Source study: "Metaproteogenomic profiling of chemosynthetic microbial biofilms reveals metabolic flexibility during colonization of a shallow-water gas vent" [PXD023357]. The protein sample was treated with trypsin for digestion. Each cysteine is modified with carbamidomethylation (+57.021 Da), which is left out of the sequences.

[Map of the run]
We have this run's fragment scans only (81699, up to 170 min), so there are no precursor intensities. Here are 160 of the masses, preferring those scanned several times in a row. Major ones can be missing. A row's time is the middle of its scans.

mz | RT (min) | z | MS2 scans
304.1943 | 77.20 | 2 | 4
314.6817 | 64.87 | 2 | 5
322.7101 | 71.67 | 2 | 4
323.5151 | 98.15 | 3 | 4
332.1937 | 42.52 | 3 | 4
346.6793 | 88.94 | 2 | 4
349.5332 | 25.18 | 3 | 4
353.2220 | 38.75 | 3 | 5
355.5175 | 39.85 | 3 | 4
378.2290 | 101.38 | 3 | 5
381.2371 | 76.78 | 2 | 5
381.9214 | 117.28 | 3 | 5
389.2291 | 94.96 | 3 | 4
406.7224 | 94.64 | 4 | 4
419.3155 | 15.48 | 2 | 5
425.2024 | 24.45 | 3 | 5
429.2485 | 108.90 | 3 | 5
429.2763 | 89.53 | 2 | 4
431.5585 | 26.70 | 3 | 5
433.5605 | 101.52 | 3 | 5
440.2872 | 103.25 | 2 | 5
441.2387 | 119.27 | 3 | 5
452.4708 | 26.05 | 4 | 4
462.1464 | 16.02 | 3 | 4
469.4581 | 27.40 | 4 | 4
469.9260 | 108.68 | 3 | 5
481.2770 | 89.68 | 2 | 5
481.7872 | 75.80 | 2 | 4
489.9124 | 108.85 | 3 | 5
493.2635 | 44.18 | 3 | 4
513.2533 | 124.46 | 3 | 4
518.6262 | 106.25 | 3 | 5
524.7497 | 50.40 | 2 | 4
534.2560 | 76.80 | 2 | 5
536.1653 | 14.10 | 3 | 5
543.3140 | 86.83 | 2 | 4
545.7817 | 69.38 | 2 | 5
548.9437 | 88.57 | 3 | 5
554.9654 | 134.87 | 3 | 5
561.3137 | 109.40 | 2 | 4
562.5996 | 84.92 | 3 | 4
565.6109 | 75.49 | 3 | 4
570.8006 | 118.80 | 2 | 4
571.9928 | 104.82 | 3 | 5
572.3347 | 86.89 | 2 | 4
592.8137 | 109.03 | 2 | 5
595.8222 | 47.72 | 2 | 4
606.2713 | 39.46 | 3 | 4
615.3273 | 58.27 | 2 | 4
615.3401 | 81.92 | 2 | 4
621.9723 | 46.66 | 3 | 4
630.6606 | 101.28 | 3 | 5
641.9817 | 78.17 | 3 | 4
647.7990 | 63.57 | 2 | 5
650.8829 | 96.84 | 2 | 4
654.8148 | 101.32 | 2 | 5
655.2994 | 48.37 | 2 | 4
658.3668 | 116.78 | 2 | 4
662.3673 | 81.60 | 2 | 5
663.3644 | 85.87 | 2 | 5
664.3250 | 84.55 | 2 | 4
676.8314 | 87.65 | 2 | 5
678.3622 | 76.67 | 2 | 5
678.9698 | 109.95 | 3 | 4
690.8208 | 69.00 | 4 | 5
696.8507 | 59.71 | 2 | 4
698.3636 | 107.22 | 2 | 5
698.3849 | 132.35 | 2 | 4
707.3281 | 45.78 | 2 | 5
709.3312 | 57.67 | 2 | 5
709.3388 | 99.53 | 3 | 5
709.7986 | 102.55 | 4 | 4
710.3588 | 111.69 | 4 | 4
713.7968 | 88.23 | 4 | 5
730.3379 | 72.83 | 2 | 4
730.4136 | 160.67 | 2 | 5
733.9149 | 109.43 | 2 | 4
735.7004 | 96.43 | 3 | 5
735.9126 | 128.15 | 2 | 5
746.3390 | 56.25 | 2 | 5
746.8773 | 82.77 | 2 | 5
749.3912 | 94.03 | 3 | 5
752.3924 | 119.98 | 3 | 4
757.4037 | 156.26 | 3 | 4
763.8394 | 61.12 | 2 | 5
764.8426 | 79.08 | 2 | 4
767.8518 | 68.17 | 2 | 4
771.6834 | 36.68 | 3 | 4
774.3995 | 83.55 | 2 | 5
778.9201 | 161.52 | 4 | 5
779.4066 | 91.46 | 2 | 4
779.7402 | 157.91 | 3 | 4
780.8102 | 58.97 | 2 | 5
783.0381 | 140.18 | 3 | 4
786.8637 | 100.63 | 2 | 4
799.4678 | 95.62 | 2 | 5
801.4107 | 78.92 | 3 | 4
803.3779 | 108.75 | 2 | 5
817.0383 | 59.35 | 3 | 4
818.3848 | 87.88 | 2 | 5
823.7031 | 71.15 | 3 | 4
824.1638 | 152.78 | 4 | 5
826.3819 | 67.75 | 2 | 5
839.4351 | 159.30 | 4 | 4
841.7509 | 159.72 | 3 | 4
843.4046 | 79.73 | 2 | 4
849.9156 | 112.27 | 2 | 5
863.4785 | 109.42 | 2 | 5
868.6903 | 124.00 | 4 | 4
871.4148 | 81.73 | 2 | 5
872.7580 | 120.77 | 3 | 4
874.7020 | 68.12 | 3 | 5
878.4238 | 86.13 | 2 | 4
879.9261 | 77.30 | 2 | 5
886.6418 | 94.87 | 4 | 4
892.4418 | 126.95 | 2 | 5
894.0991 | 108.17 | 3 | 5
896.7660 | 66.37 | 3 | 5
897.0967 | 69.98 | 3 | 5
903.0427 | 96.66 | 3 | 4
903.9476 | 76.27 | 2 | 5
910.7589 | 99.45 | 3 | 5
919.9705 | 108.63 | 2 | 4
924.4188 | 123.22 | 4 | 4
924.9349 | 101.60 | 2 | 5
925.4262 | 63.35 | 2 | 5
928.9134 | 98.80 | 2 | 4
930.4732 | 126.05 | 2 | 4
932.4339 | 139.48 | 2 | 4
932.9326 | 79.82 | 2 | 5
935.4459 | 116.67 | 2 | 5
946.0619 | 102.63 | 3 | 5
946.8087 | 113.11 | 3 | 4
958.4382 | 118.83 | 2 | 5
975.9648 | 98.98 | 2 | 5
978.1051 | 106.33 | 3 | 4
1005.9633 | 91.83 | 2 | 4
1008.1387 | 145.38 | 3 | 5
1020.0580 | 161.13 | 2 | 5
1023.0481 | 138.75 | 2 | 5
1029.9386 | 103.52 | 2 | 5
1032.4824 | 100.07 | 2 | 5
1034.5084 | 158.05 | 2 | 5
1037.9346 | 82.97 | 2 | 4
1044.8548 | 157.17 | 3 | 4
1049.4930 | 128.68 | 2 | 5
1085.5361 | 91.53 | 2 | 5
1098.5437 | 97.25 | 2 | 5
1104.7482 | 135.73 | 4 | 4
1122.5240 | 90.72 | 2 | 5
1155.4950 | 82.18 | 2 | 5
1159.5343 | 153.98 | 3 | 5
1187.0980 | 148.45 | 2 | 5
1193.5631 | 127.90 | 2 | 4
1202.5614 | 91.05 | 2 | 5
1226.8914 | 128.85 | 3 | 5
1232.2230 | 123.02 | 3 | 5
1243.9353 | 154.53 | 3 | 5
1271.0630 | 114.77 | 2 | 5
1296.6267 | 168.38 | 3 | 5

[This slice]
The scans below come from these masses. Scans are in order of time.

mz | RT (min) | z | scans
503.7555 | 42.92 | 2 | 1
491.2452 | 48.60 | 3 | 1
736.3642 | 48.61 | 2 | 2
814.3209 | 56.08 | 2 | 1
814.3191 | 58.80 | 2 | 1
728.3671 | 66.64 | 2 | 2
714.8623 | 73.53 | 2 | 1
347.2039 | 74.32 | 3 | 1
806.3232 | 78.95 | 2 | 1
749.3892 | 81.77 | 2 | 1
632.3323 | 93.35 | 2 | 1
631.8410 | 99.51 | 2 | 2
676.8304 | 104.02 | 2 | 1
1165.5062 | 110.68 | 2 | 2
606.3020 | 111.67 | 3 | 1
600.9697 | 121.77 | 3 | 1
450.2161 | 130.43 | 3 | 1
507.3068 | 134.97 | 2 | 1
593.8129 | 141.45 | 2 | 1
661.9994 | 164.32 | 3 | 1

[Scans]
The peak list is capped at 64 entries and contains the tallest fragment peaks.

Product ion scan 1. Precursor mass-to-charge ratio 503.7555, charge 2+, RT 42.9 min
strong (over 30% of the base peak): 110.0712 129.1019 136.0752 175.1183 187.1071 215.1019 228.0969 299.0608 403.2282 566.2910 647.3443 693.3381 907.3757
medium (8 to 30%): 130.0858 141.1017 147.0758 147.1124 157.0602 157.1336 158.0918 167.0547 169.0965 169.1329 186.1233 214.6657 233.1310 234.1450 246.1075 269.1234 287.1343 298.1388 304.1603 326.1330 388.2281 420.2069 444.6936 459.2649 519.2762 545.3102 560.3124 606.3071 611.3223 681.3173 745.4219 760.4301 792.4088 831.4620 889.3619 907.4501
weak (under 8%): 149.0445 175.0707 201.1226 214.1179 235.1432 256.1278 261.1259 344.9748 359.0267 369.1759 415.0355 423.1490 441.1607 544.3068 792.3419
Fragment matches:
- 147.1124: y1
- 234.1450: y2
- 420.2069: y4
- 519.2762: y5
- 606.3071: y6
- 693.3381: y7
- 792.4088: y8
- 215.1019: b2
- 129.1019: y1-H2O
- 130.0858: y1-NH3
- 187.1071: a2
Top hit: VDVSSVGESK 99%

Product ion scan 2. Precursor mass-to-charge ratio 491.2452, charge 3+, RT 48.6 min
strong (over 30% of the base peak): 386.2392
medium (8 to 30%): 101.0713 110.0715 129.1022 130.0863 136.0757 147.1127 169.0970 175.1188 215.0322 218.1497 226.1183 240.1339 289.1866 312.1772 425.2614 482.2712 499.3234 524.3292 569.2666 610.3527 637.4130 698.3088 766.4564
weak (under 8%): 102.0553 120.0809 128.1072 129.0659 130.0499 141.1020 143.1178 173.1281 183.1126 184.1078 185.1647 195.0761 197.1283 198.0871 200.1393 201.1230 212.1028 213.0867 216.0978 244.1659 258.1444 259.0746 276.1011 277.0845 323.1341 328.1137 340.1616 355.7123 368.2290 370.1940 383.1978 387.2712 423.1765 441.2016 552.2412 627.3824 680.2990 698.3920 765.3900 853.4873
Fragment matches:
- 147.1127: y1
- 218.1497: y2
- 289.1866: y3
- 386.2392: y4
- 499.3234: y5
- 627.3824: y6
- 212.1028: b2
- 340.1616: b3
- 569.2666: b6
- 698.3088: b7
- 129.1022: y1-H2O
- 130.0863: y1-NH3
- 200.1393: y2-H2O
- 201.1230: y2-NH3
- 368.2290: y4-H2O
- 610.3527: y6-NH3
- 195.0761: b2-NH3
- 323.1341: b3-NH3
- 552.2412: b6-NH3
- 680.2990: b7-H2O
- 184.1078: a2
- 129.0659: int(GA)
- 141.1020: int(PA-CO)
- 169.0970: int(PA)
- 226.1183: int(PQ)
- 240.1339: int(PAA)
- 259.0746: int(EM[Oxidation]-H2O)
- 276.1011: int(M[Oxidation]Q)
- 277.0845: int(EM[Oxidation])
- 101.0713: imm(Q)
- 102.0553: imm(E)
Top hit: NPQTGAEM[Oxidation]QIPAAK 99%

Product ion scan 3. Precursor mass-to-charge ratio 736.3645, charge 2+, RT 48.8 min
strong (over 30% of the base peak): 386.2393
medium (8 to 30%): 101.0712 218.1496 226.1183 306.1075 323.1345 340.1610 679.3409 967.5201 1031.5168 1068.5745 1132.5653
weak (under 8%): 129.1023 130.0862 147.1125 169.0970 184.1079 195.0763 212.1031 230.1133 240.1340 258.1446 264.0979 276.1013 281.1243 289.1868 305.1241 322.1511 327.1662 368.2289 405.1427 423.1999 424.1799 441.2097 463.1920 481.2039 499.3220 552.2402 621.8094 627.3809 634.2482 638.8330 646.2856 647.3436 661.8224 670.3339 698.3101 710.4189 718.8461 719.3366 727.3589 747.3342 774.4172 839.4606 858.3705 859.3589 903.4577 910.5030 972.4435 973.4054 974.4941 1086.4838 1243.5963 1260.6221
The same neutral mass as scan 2, in a different charge state and at about the same time. The peaks in common include scan 2's b3, b7, y1, y2, y3, y4, y5 and y6.
Fragment matches:
- 147.1125: y1
- 218.1496: y2
- 289.1868: y3
- 386.2393: y4
- 499.3220: y5
- 627.3809: y6
- 774.4172: y7
- 903.4577: y8
- 974.4941: y9
- 1031.5168: y10
- 1132.5653: y11
- 1260.6221: y12
- 679.3409: y13++
- 212.1031: b2
- 340.1610: b3
- 441.2097: b4
- 698.3101: b7
- 973.4054: b9
- 1086.4838: b10
- 129.1023: y1-H2O
- 130.0862: y1-NH3
- 368.2289: y4-H2O
- 710.4189: y7-CH4SO
- 839.4606: y8-CH4SO
- 910.5030: y9-CH4SO
- 967.5201: y10-CH4SO
- 1243.5963: y12-NH3
- 621.8094: y12-H2O++
- 647.3436: y13-CH4SO++
- 670.3339: y13-H2O++
- 195.0763: b2-NH3
- 322.1511: b3-H2O
- 323.1345: b3-NH3
- 423.1999: b4-H2O
- 424.1799: b4-NH3
- 481.2039: b5-NH3
- 552.2402: b6-NH3
- 184.1079: a2
- 727.3589: parent-H2O++
- 169.0970: int(PA)
- 226.1183: int(PQ)
- 230.1133: int(QT)
- 240.1340: int(PAA)
- 276.1013: int(M[Oxidation]Q)
- 327.1662: int(PQT)
- 405.1427: int(EM[Oxidation]Q)
- 101.0712: imm(Q)
Top hit: NPQTGAEM[Oxidation]QIPAAK 99%

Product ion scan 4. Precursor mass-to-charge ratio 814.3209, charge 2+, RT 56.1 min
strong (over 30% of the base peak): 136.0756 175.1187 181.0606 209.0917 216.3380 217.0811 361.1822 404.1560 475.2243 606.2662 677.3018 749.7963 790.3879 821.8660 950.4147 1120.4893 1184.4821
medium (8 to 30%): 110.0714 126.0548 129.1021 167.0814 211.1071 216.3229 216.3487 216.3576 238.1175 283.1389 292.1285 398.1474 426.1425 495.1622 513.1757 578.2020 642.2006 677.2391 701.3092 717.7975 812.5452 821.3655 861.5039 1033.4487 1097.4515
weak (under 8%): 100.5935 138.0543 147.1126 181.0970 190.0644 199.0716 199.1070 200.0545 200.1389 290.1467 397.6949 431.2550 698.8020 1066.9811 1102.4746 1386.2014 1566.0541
Fragment matches:
- 175.1187: y1
- 290.1467: y2
- 361.1822: y3
- 475.2243: y4
- 606.2662: y5
- 677.3018: y6
- 790.3879: y7
- 950.4147: y8
- 1097.4515: y9
- 1184.4821: y10
- 749.7963: y13++
- 1033.4487: y9-CH4SO
- 1120.4893: y10-CH4SO
- 717.7975: y13-CH4SO++
- 209.0917: b2-H2O
- 426.1425: b4-H2O
- 513.1757: b5-H2O
- 199.1070: a2
Top hit: EPGCSM[Oxidation]CLAMNADR 99%

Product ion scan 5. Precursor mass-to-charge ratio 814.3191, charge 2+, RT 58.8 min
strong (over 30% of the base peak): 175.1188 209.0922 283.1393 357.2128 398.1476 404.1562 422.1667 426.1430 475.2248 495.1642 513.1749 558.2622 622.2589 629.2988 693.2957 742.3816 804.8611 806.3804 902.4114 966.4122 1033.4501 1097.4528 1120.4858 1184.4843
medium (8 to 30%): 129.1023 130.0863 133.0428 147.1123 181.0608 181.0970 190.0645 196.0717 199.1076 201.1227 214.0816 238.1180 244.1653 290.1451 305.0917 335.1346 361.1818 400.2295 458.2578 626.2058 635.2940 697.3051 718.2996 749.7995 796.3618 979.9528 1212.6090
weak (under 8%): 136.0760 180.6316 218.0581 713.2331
The same precursor as scan 4, but 3 min later. A modification may sit on another residue here, which would move the fragments between the two sites. The peaks in common include that scan's y1, y2, y3, y4, y9, y10 and y13++.
Fragment matches:
- 175.1188: y1
- 290.1451: y2
- 361.1818: y3
- 475.2248: y4
- 622.2589: y5
- 693.2957: y6
- 806.3804: y7
- 966.4122: y8
- 1097.4528: y9
- 1184.4843: y10
- 749.7995: y13++
- 558.2622: y5-CH4SO
- 629.2988: y6-CH4SO
- 742.3816: y7-CH4SO
- 902.4114: y8-CH4SO
- 1033.4501: y9-CH4SO
- 1120.4858: y10-CH4SO
- 209.0922: b2-H2O
- 426.1430: b4-H2O
- 513.1749: b5-H2O
- 199.1076: a2
- 190.0645: int(GC-CO)
- 218.0581: int(GC)
- 305.0917: int(GCS)
- 404.1562: int(AM[Oxidation]NA)
- 133.0428: imm(C(cam))
Top hit: EPGCSMCLAM[Oxidation]NADR 99%

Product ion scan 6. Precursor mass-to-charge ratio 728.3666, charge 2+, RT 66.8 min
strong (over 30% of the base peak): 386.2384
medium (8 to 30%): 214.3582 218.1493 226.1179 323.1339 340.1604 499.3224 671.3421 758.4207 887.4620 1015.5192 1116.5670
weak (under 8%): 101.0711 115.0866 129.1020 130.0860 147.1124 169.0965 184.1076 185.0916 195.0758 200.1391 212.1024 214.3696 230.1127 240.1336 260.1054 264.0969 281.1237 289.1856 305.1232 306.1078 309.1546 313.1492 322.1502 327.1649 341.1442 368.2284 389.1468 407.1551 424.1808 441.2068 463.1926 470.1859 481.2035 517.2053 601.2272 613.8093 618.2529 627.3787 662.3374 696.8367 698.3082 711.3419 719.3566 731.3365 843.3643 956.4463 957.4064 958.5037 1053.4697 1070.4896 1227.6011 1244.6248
Compared with scan 2, this peptide measures about 16.00 Da lighter. Recurring here: scan 2's b3, b7, y1, y2, y3, y4, y5 and y6.
Fragment matches:
- 147.1124: y1
- 218.1493: y2
- 289.1856: y3
- 386.2384: y4
- 499.3224: y5
- 627.3787: y6
- 758.4207: y7
- 887.4620: y8
- 958.5037: y9
- 1015.5192: y10
- 1116.5670: y11
- 1244.6248: y12
- 671.3421: y13++
- 212.1024: b2
- 340.1604: b3
- 441.2068: b4
- 698.3082: b7
- 957.4064: b9
- 1070.4896: b10
- 129.1020: y1-H2O
- 130.0860: y1-NH3
- 200.1391: y2-H2O
- 368.2284: y4-H2O
- 1227.6011: y12-NH3
- 613.8093: y12-H2O++
- 662.3374: y13-H2O++
- 195.0758: b2-NH3
- 322.1502: b3-H2O
- 323.1339: b3-NH3
- 424.1808: b4-NH3
- 481.2035: b5-NH3
- 1053.4697: b10-NH3
- 184.1076: a2
- 719.3566: parent-H2O++
- 169.0965: int(PA)
- 226.1179: int(PQ)
- 230.1127: int(QT)
- 240.1336: int(PAA)
- 260.1054: int(MQ)
- 309.1546: int(PQT-H2O)
- 327.1649: int(PQT)
- 389.1468: int(EMQ)
- 101.0711: imm(Q)
Top hit: NPQTGAEMQIPAAK 99%

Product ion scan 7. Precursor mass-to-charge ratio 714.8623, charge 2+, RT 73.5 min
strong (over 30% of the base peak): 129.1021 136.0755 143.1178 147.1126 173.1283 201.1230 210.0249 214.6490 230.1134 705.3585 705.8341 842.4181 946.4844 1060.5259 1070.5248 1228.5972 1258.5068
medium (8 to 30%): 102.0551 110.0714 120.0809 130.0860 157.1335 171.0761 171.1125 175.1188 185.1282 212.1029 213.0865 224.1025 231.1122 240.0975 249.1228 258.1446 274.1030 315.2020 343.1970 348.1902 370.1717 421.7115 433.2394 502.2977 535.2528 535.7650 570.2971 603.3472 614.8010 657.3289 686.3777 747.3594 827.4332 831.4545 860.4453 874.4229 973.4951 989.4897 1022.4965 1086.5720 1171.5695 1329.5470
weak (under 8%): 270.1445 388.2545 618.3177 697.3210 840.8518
Fragment matches:
- 147.1126: y1
- 535.2528: y4
- 705.3585: y6
- 842.4181: y7
- 421.7115: y7++
- 1070.5248: y9
- 535.7650: y9++
- 1228.5972: y11
- 614.8010: y11++
- 201.1230: b2
- 129.1021: y1-H2O
- 130.0860: y1-NH3
- 258.1446: y2-H2O
- 270.1445: b3-H2O
- 173.1283: a2
- 274.1030: int(SAD)
- 102.0551: imm(E)
- 110.0714: imm(H)
Top hit: TVSADIHGICVEK 99%

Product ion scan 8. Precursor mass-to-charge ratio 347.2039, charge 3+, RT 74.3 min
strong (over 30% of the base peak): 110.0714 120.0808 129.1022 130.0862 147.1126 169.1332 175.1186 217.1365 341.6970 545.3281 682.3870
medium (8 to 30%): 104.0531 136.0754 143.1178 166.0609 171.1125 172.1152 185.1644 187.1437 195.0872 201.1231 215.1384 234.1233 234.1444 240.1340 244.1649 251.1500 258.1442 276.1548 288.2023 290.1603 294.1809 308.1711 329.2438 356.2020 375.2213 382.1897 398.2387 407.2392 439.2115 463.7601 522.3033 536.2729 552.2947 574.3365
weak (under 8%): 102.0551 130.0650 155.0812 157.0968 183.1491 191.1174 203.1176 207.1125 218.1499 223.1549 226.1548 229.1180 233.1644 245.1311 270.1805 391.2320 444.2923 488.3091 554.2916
Fragment matches:
- 147.1126: y1
- 276.1548: y2
- 375.2213: y3
- 488.3091: y4
- 545.3281: y5
- 682.3870: y6
- 341.6970: y6++
- 398.2387: y7++
- 463.7601: y8++
- 245.1311: b2
- 552.2947: b5
- 129.1022: y1-H2O
- 130.0862: y1-NH3
- 258.1442: y2-H2O
- 217.1365: a2
- 143.1178: int(GL-CO)
- 171.1125: int(GL)
- 195.0872: int(HG)
- 201.1231: int(VE-CO)
- 223.1549: int(IH-CO)
- 229.1180: int(VE)
- 251.1500: int(IH)
- 270.1805: int(GLV)
- 308.1711: int(IHG)
- 382.1897: int(MIH)
- 407.2392: int(HGLV)
- 439.2115: int(MIHG)
- 102.0551: imm(E)
- 104.0531: imm(M)
- 110.0714: imm(H)
Top hit: LMIHGLVEK 99%

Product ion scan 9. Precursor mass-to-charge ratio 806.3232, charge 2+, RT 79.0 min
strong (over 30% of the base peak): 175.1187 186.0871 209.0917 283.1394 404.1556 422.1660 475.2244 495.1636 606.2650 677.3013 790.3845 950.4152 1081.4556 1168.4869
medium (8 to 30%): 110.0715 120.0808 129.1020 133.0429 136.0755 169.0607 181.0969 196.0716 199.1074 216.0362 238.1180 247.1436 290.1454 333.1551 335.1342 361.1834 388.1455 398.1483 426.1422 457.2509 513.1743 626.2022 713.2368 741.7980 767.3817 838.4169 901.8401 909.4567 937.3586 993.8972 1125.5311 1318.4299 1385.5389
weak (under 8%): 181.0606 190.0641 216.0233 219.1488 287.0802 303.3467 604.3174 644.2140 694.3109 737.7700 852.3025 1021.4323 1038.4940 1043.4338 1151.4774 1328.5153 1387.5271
Against scan 5, this peptide measures about 15.99 Da lighter. Shared peaks include that scan's y1, y2, y3 and y4. Shifted by that mass: scan 5's y5 to 606.2650, y6 to 677.3013, y7 to 790.3845, y8 to 950.4152, y9 to 1081.4556.
Fragment matches:
- 175.1187: y1
- 290.1454: y2
- 361.1834: y3
- 475.2244: y4
- 606.2650: y5
- 677.3013: y6
- 790.3845: y7
- 950.4152: y8
- 1081.4556: y9
- 1168.4869: y10
- 1328.5153: y11
- 1385.5389: y12
- 741.7980: y13++
- 209.0917: b2-H2O
- 426.1422: b4-H2O
- 513.1743: b5-H2O
- 644.2140: b6-H2O
- 199.1074: a2
- 186.0871: int(NA)
- 133.0429: imm(C(cam))
Top hit: EPGCSMCLAMNADR 99%

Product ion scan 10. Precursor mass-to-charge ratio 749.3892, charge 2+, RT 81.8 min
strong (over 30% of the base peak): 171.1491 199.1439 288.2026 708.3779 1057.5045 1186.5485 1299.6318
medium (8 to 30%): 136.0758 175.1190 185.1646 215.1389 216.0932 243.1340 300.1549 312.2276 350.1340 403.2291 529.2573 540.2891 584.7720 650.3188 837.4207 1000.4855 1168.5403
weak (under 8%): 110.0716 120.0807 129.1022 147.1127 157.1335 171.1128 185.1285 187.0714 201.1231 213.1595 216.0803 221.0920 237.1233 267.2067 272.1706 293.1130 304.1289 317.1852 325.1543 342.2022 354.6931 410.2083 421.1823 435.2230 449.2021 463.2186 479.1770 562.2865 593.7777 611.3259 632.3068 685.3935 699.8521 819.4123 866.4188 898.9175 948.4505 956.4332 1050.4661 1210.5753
Fragment matches:
- 175.1190: y1
- 288.2026: y2
- 403.2291: y3
- 540.2891: y4
- 611.3259: y5
- 708.3779: y6
- 354.6931: y6++
- 837.4207: y7
- 1000.4855: y8
- 1057.5045: y9
- 529.2573: y9++
- 1186.5485: y10
- 593.7777: y10++
- 1299.6318: y11
- 650.3188: y11++
- 699.8521: y12++
- 199.1439: b2
- 312.2276: b3
- 1210.5753: b11
- 819.4123: y7-H2O
- 410.2083: y7-H2O++
- 1168.5403: y10-H2O
- 584.7720: y10-H2O++
- 171.1491: a2
- 185.1646: int(VL-CO)
- 187.0714: int(EG)
- 213.1595: int(VL)
- 215.1389: int(LE-CO)
- 221.0920: int(GY)
- 243.1340: int(LE)
- 293.1130: int(YE)
- 300.1549: int(LEG)
- 342.2022: int(VLE)
- 350.1340: int(EGY)
- 421.1823: int(PAHD)
- 463.2186: int(LEGY)
- 479.1770: int(EGYE)
- 110.0716: imm(H)
- 136.0758: imm(Y)
Top hit: VVLEGYEPAHDLR 99%

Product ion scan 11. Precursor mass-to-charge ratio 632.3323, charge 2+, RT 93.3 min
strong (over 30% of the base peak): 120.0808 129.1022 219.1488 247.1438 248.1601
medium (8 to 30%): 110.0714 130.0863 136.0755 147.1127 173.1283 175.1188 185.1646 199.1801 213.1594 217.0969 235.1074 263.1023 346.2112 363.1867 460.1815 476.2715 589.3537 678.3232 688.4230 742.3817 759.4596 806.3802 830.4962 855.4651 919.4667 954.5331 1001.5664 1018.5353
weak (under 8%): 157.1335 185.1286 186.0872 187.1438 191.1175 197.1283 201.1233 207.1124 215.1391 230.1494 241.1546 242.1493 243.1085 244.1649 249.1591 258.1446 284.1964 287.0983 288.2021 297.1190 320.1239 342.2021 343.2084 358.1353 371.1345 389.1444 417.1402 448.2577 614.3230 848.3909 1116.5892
Fragment matches:
- 147.1127: y1
- 248.1601: y2
- 363.1867: y3
- 476.2715: y4
- 589.3537: y5
- 688.4230: y6
- 759.4596: y7
- 830.4962: y8
- 1001.5664: y10
- 1116.5892: y11
- 263.1023: b2
- 320.1239: b3
- 129.1022: y1-H2O
- 130.0863: y1-NH3
- 230.1494: y2-H2O
- 417.1402: b4-NH3
- 235.1074: a2
- 185.1646: int(VI-CO)
- 186.0872: int(NA)
- 213.1594: int(VI)
- 242.1493: int(AAV)
- 243.1085: int(GNA)
- 284.1964: int(AVI)
- 287.0983: int(DGN)
- 342.2021: int(ILN[Deamidated])
- 358.1353: int(DGNA)
- 120.0808: imm(F)
Top hit: FDGNAAVILN[Deamidated]TK 99%

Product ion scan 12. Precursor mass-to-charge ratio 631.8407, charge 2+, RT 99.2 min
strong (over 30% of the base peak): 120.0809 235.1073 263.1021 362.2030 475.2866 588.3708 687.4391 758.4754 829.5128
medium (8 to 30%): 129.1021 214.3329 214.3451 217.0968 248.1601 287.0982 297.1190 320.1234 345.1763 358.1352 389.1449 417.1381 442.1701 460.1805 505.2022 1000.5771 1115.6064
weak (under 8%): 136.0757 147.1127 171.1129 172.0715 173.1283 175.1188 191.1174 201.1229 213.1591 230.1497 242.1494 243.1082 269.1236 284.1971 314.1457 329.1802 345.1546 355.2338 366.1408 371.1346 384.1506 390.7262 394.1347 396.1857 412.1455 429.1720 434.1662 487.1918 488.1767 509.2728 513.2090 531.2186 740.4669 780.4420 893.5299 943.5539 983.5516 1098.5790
Compared with scan 11, this peptide measures about 0.98 Da lighter. Shared peaks include scan 11's b2, b3, y1 and y2. Moved by the same mass: scan 11's y3 to 362.2030, y4 to 475.2866, y5 to 588.3708, y6 to 687.4391, y7 to 758.4754.
Fragment matches:
- 147.1127: y1
- 248.1601: y2
- 362.2030: y3
- 475.2866: y4
- 588.3708: y5
- 687.4391: y6
- 758.4754: y7
- 829.5128: y8
- 943.5539: y9
- 1000.5771: y10
- 1115.6064: y11
- 263.1021: b2
- 320.1234: b3
- 434.1662: b4
- 505.2022: b5
- 129.1021: y1-H2O
- 230.1497: y2-H2O
- 345.1763: y3-NH3
- 740.4669: y7-H2O
- 983.5516: y10-NH3
- 417.1381: b4-NH3
- 487.1918: b5-H2O
- 488.1767: b5-NH3
- 235.1073: a2
- 171.1129: int(AV)
- 172.0715: int(GN)
- 213.1591: int(VI)
- 242.1494: int(AAV)
- 243.1082: int(GNA)
- 284.1971: int(AVI)
- 287.0982: int(DGN)
- 314.1457: int(GNAA)
- 329.1802: int(LNT)
- 355.2338: int(AAVI)
- 358.1352: int(DGNA)
- 120.0809: imm(F)
Top hit: FDGNAAVILNTK 99%

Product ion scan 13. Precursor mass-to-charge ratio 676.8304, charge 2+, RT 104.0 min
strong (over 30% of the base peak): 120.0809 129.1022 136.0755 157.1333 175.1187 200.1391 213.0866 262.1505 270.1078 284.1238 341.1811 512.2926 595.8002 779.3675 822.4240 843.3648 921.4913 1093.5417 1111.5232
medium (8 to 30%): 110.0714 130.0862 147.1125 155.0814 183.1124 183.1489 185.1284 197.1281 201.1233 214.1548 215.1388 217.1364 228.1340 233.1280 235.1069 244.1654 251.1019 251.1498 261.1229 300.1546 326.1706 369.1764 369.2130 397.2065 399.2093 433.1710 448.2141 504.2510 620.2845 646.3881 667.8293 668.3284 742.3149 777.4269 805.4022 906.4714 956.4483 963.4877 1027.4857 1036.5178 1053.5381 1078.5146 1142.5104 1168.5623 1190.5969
Fragment matches:
- 175.1187: y1
- 448.2141: y4
- 742.3149: y6
- 843.3648: y7
- 956.4483: y8
- 1027.4857: y9
- 1142.5104: y10
- 620.2845: y11++
- 326.1706: b3
- 397.2065: b4
- 779.3675: y7-CH4SO
- 963.4877: y9-CH4SO
- 1078.5146: y10-CH4SO
- 183.1489: a2
- 369.2130: a4
- 667.8293: parent-H2O++
- 120.0809: imm(F)
- 668.3284: parent-H2O++ 13C
Top hit: IPDALTFM[Oxidation]ASDR 99%

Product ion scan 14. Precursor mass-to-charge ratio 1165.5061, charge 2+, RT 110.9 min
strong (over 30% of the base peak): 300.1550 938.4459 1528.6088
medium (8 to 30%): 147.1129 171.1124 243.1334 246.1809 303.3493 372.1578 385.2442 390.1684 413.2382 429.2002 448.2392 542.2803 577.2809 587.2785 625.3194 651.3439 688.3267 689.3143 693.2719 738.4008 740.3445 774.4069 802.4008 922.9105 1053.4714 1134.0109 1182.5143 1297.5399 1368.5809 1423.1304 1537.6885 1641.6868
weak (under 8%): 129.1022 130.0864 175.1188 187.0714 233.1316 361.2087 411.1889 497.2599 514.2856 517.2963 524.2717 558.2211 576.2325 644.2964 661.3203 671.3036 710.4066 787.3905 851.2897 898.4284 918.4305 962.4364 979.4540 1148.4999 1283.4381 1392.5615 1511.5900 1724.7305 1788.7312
Fragment matches:
- 147.1129: y1
- 246.1809: y2
- 361.2087: y3
- 448.2392: y4
- 577.2809: y5
- 740.3445: y6
- 938.4459: y8
- 1053.4714: y9
- 1182.5143: y10
- 1297.5399: y11
- 1368.5809: y12
- 1528.6088: y13
- 1641.6868: y14
- 1788.7312: y15
- 171.1124: b2
- 300.1550: b3
- 413.2382: b4
- 542.2803: b5
- 689.3143: b6
- 802.4008: b7
- 962.4364: b8
- 1148.4999: b10
- 1392.5615: b12
- 129.1022: y1-H2O
- 130.0864: y1-NH3
- 1511.5900: y13-NH3
- 1724.7305: y15-CH4SO
- 524.2717: b5-H2O
- 625.3194: b6-CH4SO
- 671.3036: b6-H2O
- 738.4008: b7-CH4SO
- 898.4284: b8-CH4SO
- 385.2442: a4
- 514.2856: a5
- 661.3203: a6
- 774.4069: a7
- 187.0714: int(GE)
- 243.1334: int(EL)
- 372.1578: int(LEM[Oxidation]-H2O)
- 390.1684: int(LEM[Oxidation])
- 429.2002: int(GELE)
- 693.2719: int(PTYESD)
Top hit: LGELEM[Oxidation]ICADEDPTYESDVK 99%

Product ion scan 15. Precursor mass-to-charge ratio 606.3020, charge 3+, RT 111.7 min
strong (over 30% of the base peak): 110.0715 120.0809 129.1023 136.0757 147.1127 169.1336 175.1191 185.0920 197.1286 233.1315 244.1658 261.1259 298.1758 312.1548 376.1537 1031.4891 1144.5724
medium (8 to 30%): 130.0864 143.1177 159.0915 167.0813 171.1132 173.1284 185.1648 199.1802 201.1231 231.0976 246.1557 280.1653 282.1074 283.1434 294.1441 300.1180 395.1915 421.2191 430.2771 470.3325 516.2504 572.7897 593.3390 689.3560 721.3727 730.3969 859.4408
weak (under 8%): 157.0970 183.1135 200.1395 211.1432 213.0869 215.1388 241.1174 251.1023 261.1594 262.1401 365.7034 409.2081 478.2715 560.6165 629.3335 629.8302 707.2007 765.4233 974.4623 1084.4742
Fragment matches:
- 175.1191: y1
- 246.1557: y2
- 430.2771: y4
- 593.3390: y5
- 730.3969: y6
- 365.7034: y6++
- 859.4408: y7
- 974.4623: y8
- 1031.4891: y9
- 516.2504: y9++
- 1144.5724: y10
- 572.7897: y10++
- 629.3335: y11++
- 721.3727: y13++
- 261.1259: b2
- 376.1537: b3
- 421.2191: y7-H2O++
- 197.1286: b2-CH4SO
- 312.1548: b3-CH4SO
- 409.2081: b4-CH4SO
- 233.1315: a2
- 143.1177: int(IG-CO)
- 157.0970: int(PS-CO)
- 167.0813: int(PS-H2O)
- 171.1132: int(IG)
- 173.1284: int(SI-CO)
- 183.1135: int(SI-H2O)
- 185.0920: int(PS)
- 201.1231: int(SI)
- 213.0869: int(DP)
- 280.1653: int(PSI-H2O)
- 282.1074: int(DPS-H2O)
- 298.1758: int(PSI)
- 300.1180: int(DPS)
- 110.0715: imm(H)
- 136.0757: imm(Y)
- 629.8302: y11++ 13C
Top hit: M[Oxidation]LDPSIIGDEHYAIAR 99%

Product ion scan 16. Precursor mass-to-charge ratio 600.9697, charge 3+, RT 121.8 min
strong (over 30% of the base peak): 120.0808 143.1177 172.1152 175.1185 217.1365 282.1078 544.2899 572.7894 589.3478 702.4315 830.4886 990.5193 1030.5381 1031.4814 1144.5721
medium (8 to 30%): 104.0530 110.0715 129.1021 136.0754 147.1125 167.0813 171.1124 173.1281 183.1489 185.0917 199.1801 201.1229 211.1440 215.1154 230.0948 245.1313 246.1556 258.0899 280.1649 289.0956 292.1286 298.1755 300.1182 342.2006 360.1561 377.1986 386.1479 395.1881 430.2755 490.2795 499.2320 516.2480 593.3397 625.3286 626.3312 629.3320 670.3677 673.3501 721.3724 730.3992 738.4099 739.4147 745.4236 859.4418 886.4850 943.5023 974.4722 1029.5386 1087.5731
Against scan 15, the neutral mass is about 16.00 Da lighter. The peaks in common include scan 15's y7, y8, y9, y9++, y10, y10++, y11++ and y13++. Shifted by that mass: that scan's b2 to 245.1313, b3 to 360.1561.
Fragment matches:
- 175.1185: y1
- 246.1556: y2
- 430.2755: y4
- 593.3397: y5
- 730.3992: y6
- 859.4418: y7
- 974.4722: y8
- 1031.4814: y9
- 516.2480: y9++
- 1144.5721: y10
- 572.7894: y10++
- 629.3320: y11++
- 721.3724: y13++
- 245.1313: b2
- 360.1561: b3
- 217.1365: a2
- 280.1649: int(PSI-H2O)
- 282.1078: int(DPS-H2O)
- 298.1755: int(PSI)
- 300.1182: int(DPS)
- 104.0530: imm(M)
- 110.0715: imm(H)
- 136.0754: imm(Y)
Top hit: MLDPSIIGDEHYAIAR 99%
Probably co-isolated: IPCQLVLMAR (2+), giving b2 211.1440, y3 377.1986, y4 490.2795, b4 499.2320, y5 589.3478, y6 702.4315, y7 830.4886, y8 990.5193, y9 1087.5731

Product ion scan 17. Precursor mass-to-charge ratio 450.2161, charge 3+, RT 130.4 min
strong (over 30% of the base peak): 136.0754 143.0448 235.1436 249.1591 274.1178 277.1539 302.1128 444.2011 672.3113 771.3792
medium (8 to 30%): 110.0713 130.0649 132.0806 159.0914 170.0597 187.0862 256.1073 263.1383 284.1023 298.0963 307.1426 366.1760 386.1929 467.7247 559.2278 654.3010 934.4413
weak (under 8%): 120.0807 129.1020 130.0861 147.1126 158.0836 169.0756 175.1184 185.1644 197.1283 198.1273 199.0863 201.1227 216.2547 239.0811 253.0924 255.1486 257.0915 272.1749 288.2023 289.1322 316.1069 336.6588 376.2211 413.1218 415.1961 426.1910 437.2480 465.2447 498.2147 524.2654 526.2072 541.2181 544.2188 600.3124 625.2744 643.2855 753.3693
Fragment matches:
- 147.1126: y1
- 307.1426: y2
- 444.2011: y3
- 559.2278: y4
- 672.3113: y5
- 336.6588: y5++
- 771.3792: y6
- 386.1929: y6++
- 934.4413: y7
- 467.7247: y7++
- 524.2654: y8++
- 302.1128: b2
- 415.1961: b3
- 129.1020: y1-H2O
- 130.0861: y1-NH3
- 289.1322: y2-H2O
- 426.1910: y3-H2O
- 541.2181: y4-H2O
- 654.3010: y5-H2O
- 753.3693: y6-H2O
- 284.1023: b2-H2O
- 274.1178: a2
- 235.1436: int(YV-CO)
- 249.1591: int(LY-CO)
- 253.0924: int(DH)
- 263.1383: int(YV)
- 277.1539: int(LY)
- 298.0963: int(HC)
- 366.1760: int(LDH)
- 376.2211: int(LYV)
- 413.1218: int(DHC)
- 465.2447: int(VLDH)
- 526.2072: int(LDHC)
- 110.0713: imm(H)
- 136.0754: imm(Y)
- 159.0914: imm(W)
Top hit: DWLYVLDHCK 99%

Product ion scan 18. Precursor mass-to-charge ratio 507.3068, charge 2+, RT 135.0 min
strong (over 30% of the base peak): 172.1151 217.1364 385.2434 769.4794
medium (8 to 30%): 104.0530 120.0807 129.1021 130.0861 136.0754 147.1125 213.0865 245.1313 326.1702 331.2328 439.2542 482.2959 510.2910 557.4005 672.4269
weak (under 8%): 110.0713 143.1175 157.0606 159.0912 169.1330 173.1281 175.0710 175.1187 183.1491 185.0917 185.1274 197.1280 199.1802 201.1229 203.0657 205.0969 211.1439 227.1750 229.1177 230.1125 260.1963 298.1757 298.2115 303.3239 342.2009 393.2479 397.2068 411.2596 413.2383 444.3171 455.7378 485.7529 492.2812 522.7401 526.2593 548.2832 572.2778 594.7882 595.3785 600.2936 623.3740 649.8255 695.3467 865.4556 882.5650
Fragment matches:
- 147.1125: y1
- 260.1963: y2
- 331.2328: y3
- 444.3171: y4
- 557.4005: y5
- 672.4269: y6
- 769.4794: y7
- 385.2434: y7++
- 882.5650: y8
- 245.1313: b2
- 129.1021: y1-H2O
- 130.0861: y1-NH3
- 217.1364: a2
- 183.1491: int(LP-CO)
- 185.0917: int(PD-CO)
- 185.1274: int(IA)
- 199.1802: int(LI-CO)
- 201.1229: int(DL-CO)
- 211.1439: int(LP)
- 213.0865: int(PD)
- 227.1750: int(LI)
- 229.1177: int(DL)
- 298.2115: int(LIA)
- 326.1702: int(LPD)
- 342.2009: int(DLI)
- 413.2383: int(DLIA)
- 439.2542: int(LPDL)
- 510.2910: int(PDLIA)
- 623.3740: int(PDLIAL)
- 104.0530: imm(M)
Top hit: MLPDLIALK 99%

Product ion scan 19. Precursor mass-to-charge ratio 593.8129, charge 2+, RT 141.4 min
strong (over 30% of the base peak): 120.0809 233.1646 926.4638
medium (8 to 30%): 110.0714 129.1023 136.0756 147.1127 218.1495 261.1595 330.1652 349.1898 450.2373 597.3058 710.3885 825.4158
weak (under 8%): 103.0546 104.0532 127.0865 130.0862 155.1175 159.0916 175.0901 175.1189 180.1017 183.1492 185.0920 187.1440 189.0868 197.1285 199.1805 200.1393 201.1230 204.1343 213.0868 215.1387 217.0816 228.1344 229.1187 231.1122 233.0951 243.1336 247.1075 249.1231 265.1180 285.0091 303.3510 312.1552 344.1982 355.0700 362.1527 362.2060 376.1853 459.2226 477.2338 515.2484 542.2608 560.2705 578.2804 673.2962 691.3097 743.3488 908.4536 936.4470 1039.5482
Fragment matches:
- 147.1127: y1
- 218.1495: y2
- 349.1898: y3
- 450.2373: y4
- 597.3058: y5
- 710.3885: y6
- 825.4158: y7
- 926.4638: y8
- 1039.5482: y9
- 261.1595: b2
- 362.2060: b3
- 477.2338: b4
- 129.1023: y1-H2O
- 130.0862: y1-NH3
- 200.1393: y2-H2O
- 201.1230: y2-NH3
- 908.4536: y8-H2O
- 344.1982: b3-H2O
- 459.2226: b4-H2O
- 233.1646: a2
- 187.1440: int(IT-CO)
- 189.0868: int(TD-CO)
- 197.1285: int(IT-H2O)
- 215.1387: int(IT)
- 217.0816: int(TD)
- 229.1187: int(DL)
- 231.1122: int(FT-H2O)
- 233.0951: int(TM)
- 249.1231: int(FT)
- 312.1552: int(ITD-H2O)
- 330.1652: int(ITD)
- 376.1853: int(DLF)
- 104.0532: imm(M)
- 120.0809: imm(F)
Top hit: FITDLFTMAK 99%

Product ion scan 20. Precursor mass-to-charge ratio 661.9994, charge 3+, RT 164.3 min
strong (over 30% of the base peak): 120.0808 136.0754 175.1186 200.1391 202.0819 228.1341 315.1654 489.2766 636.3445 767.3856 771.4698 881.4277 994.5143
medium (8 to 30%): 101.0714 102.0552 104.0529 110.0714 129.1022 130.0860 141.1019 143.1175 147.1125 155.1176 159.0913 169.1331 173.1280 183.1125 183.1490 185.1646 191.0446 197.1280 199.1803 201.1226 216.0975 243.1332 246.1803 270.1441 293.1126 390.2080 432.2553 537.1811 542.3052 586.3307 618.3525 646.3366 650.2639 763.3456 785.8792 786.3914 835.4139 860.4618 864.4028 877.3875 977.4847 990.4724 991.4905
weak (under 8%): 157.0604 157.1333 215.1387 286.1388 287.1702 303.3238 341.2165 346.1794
Fragment matches:
- 175.1186: y1
- 432.2553: y4
- 489.2766: y5
- 636.3445: y6
- 767.3856: y7
- 881.4277: y8
- 994.5143: y9
- 228.1341: b2
- 341.2165: b3
- 877.3875: b7
- 990.4724: b8
- 864.4028: y8-NH3
- 977.4847: y9-NH3
- 200.1391: a2
- 173.1280: int(IS-CO)
- 183.1125: int(IS-H2O)
- 201.1226: int(IS)
- 215.1387: int(EI-CO)
- 243.1332: int(EI)
- 293.1126: int(YE)
- 315.1654: int(GGIS)
- 537.1811: int(DYEE)
- 102.0552: imm(E)
- 104.0529: imm(M)
- 120.0808: imm(F)
- 136.0754: imm(Y)
Top hit: NIIDYEEILNMFGGISR 99%

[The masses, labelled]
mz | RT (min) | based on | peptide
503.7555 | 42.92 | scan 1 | VDVSSVGESK
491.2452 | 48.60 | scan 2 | NPQTGAEM[Oxidation]QIPAAK
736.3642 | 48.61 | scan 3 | NPQTGAEM[Oxidation]QIPAAK
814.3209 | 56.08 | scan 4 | EPGCSM[Oxidation]CLAMNADR
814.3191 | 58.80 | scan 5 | EPGCSMCLAM[Oxidation]NADR
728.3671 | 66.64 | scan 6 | NPQTGAEMQIPAAK
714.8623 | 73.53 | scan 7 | TVSADIHGICVEK
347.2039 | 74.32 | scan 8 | LMIHGLVEK
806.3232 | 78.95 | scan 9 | EPGCSMCLAMNADR
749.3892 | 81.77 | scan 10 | VVLEGYEPAHDLR
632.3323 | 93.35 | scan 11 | FDGNAAVILN[Deamidated]TK
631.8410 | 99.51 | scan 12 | FDGNAAVILNTK
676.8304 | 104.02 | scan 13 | IPDALTFM[Oxidation]ASDR
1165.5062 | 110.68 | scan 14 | LGELEM[Oxidation]ICADEDPTYESDVK
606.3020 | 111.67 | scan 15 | M[Oxidation]LDPSIIGDEHYAIAR
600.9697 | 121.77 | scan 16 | MLDPSIIGDEHYAIAR
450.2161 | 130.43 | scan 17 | DWLYVLDHCK
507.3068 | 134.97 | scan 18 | MLPDLIALK
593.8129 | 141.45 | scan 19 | FITDLFTMAK
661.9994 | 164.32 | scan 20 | NIIDYEEILNMFGGISR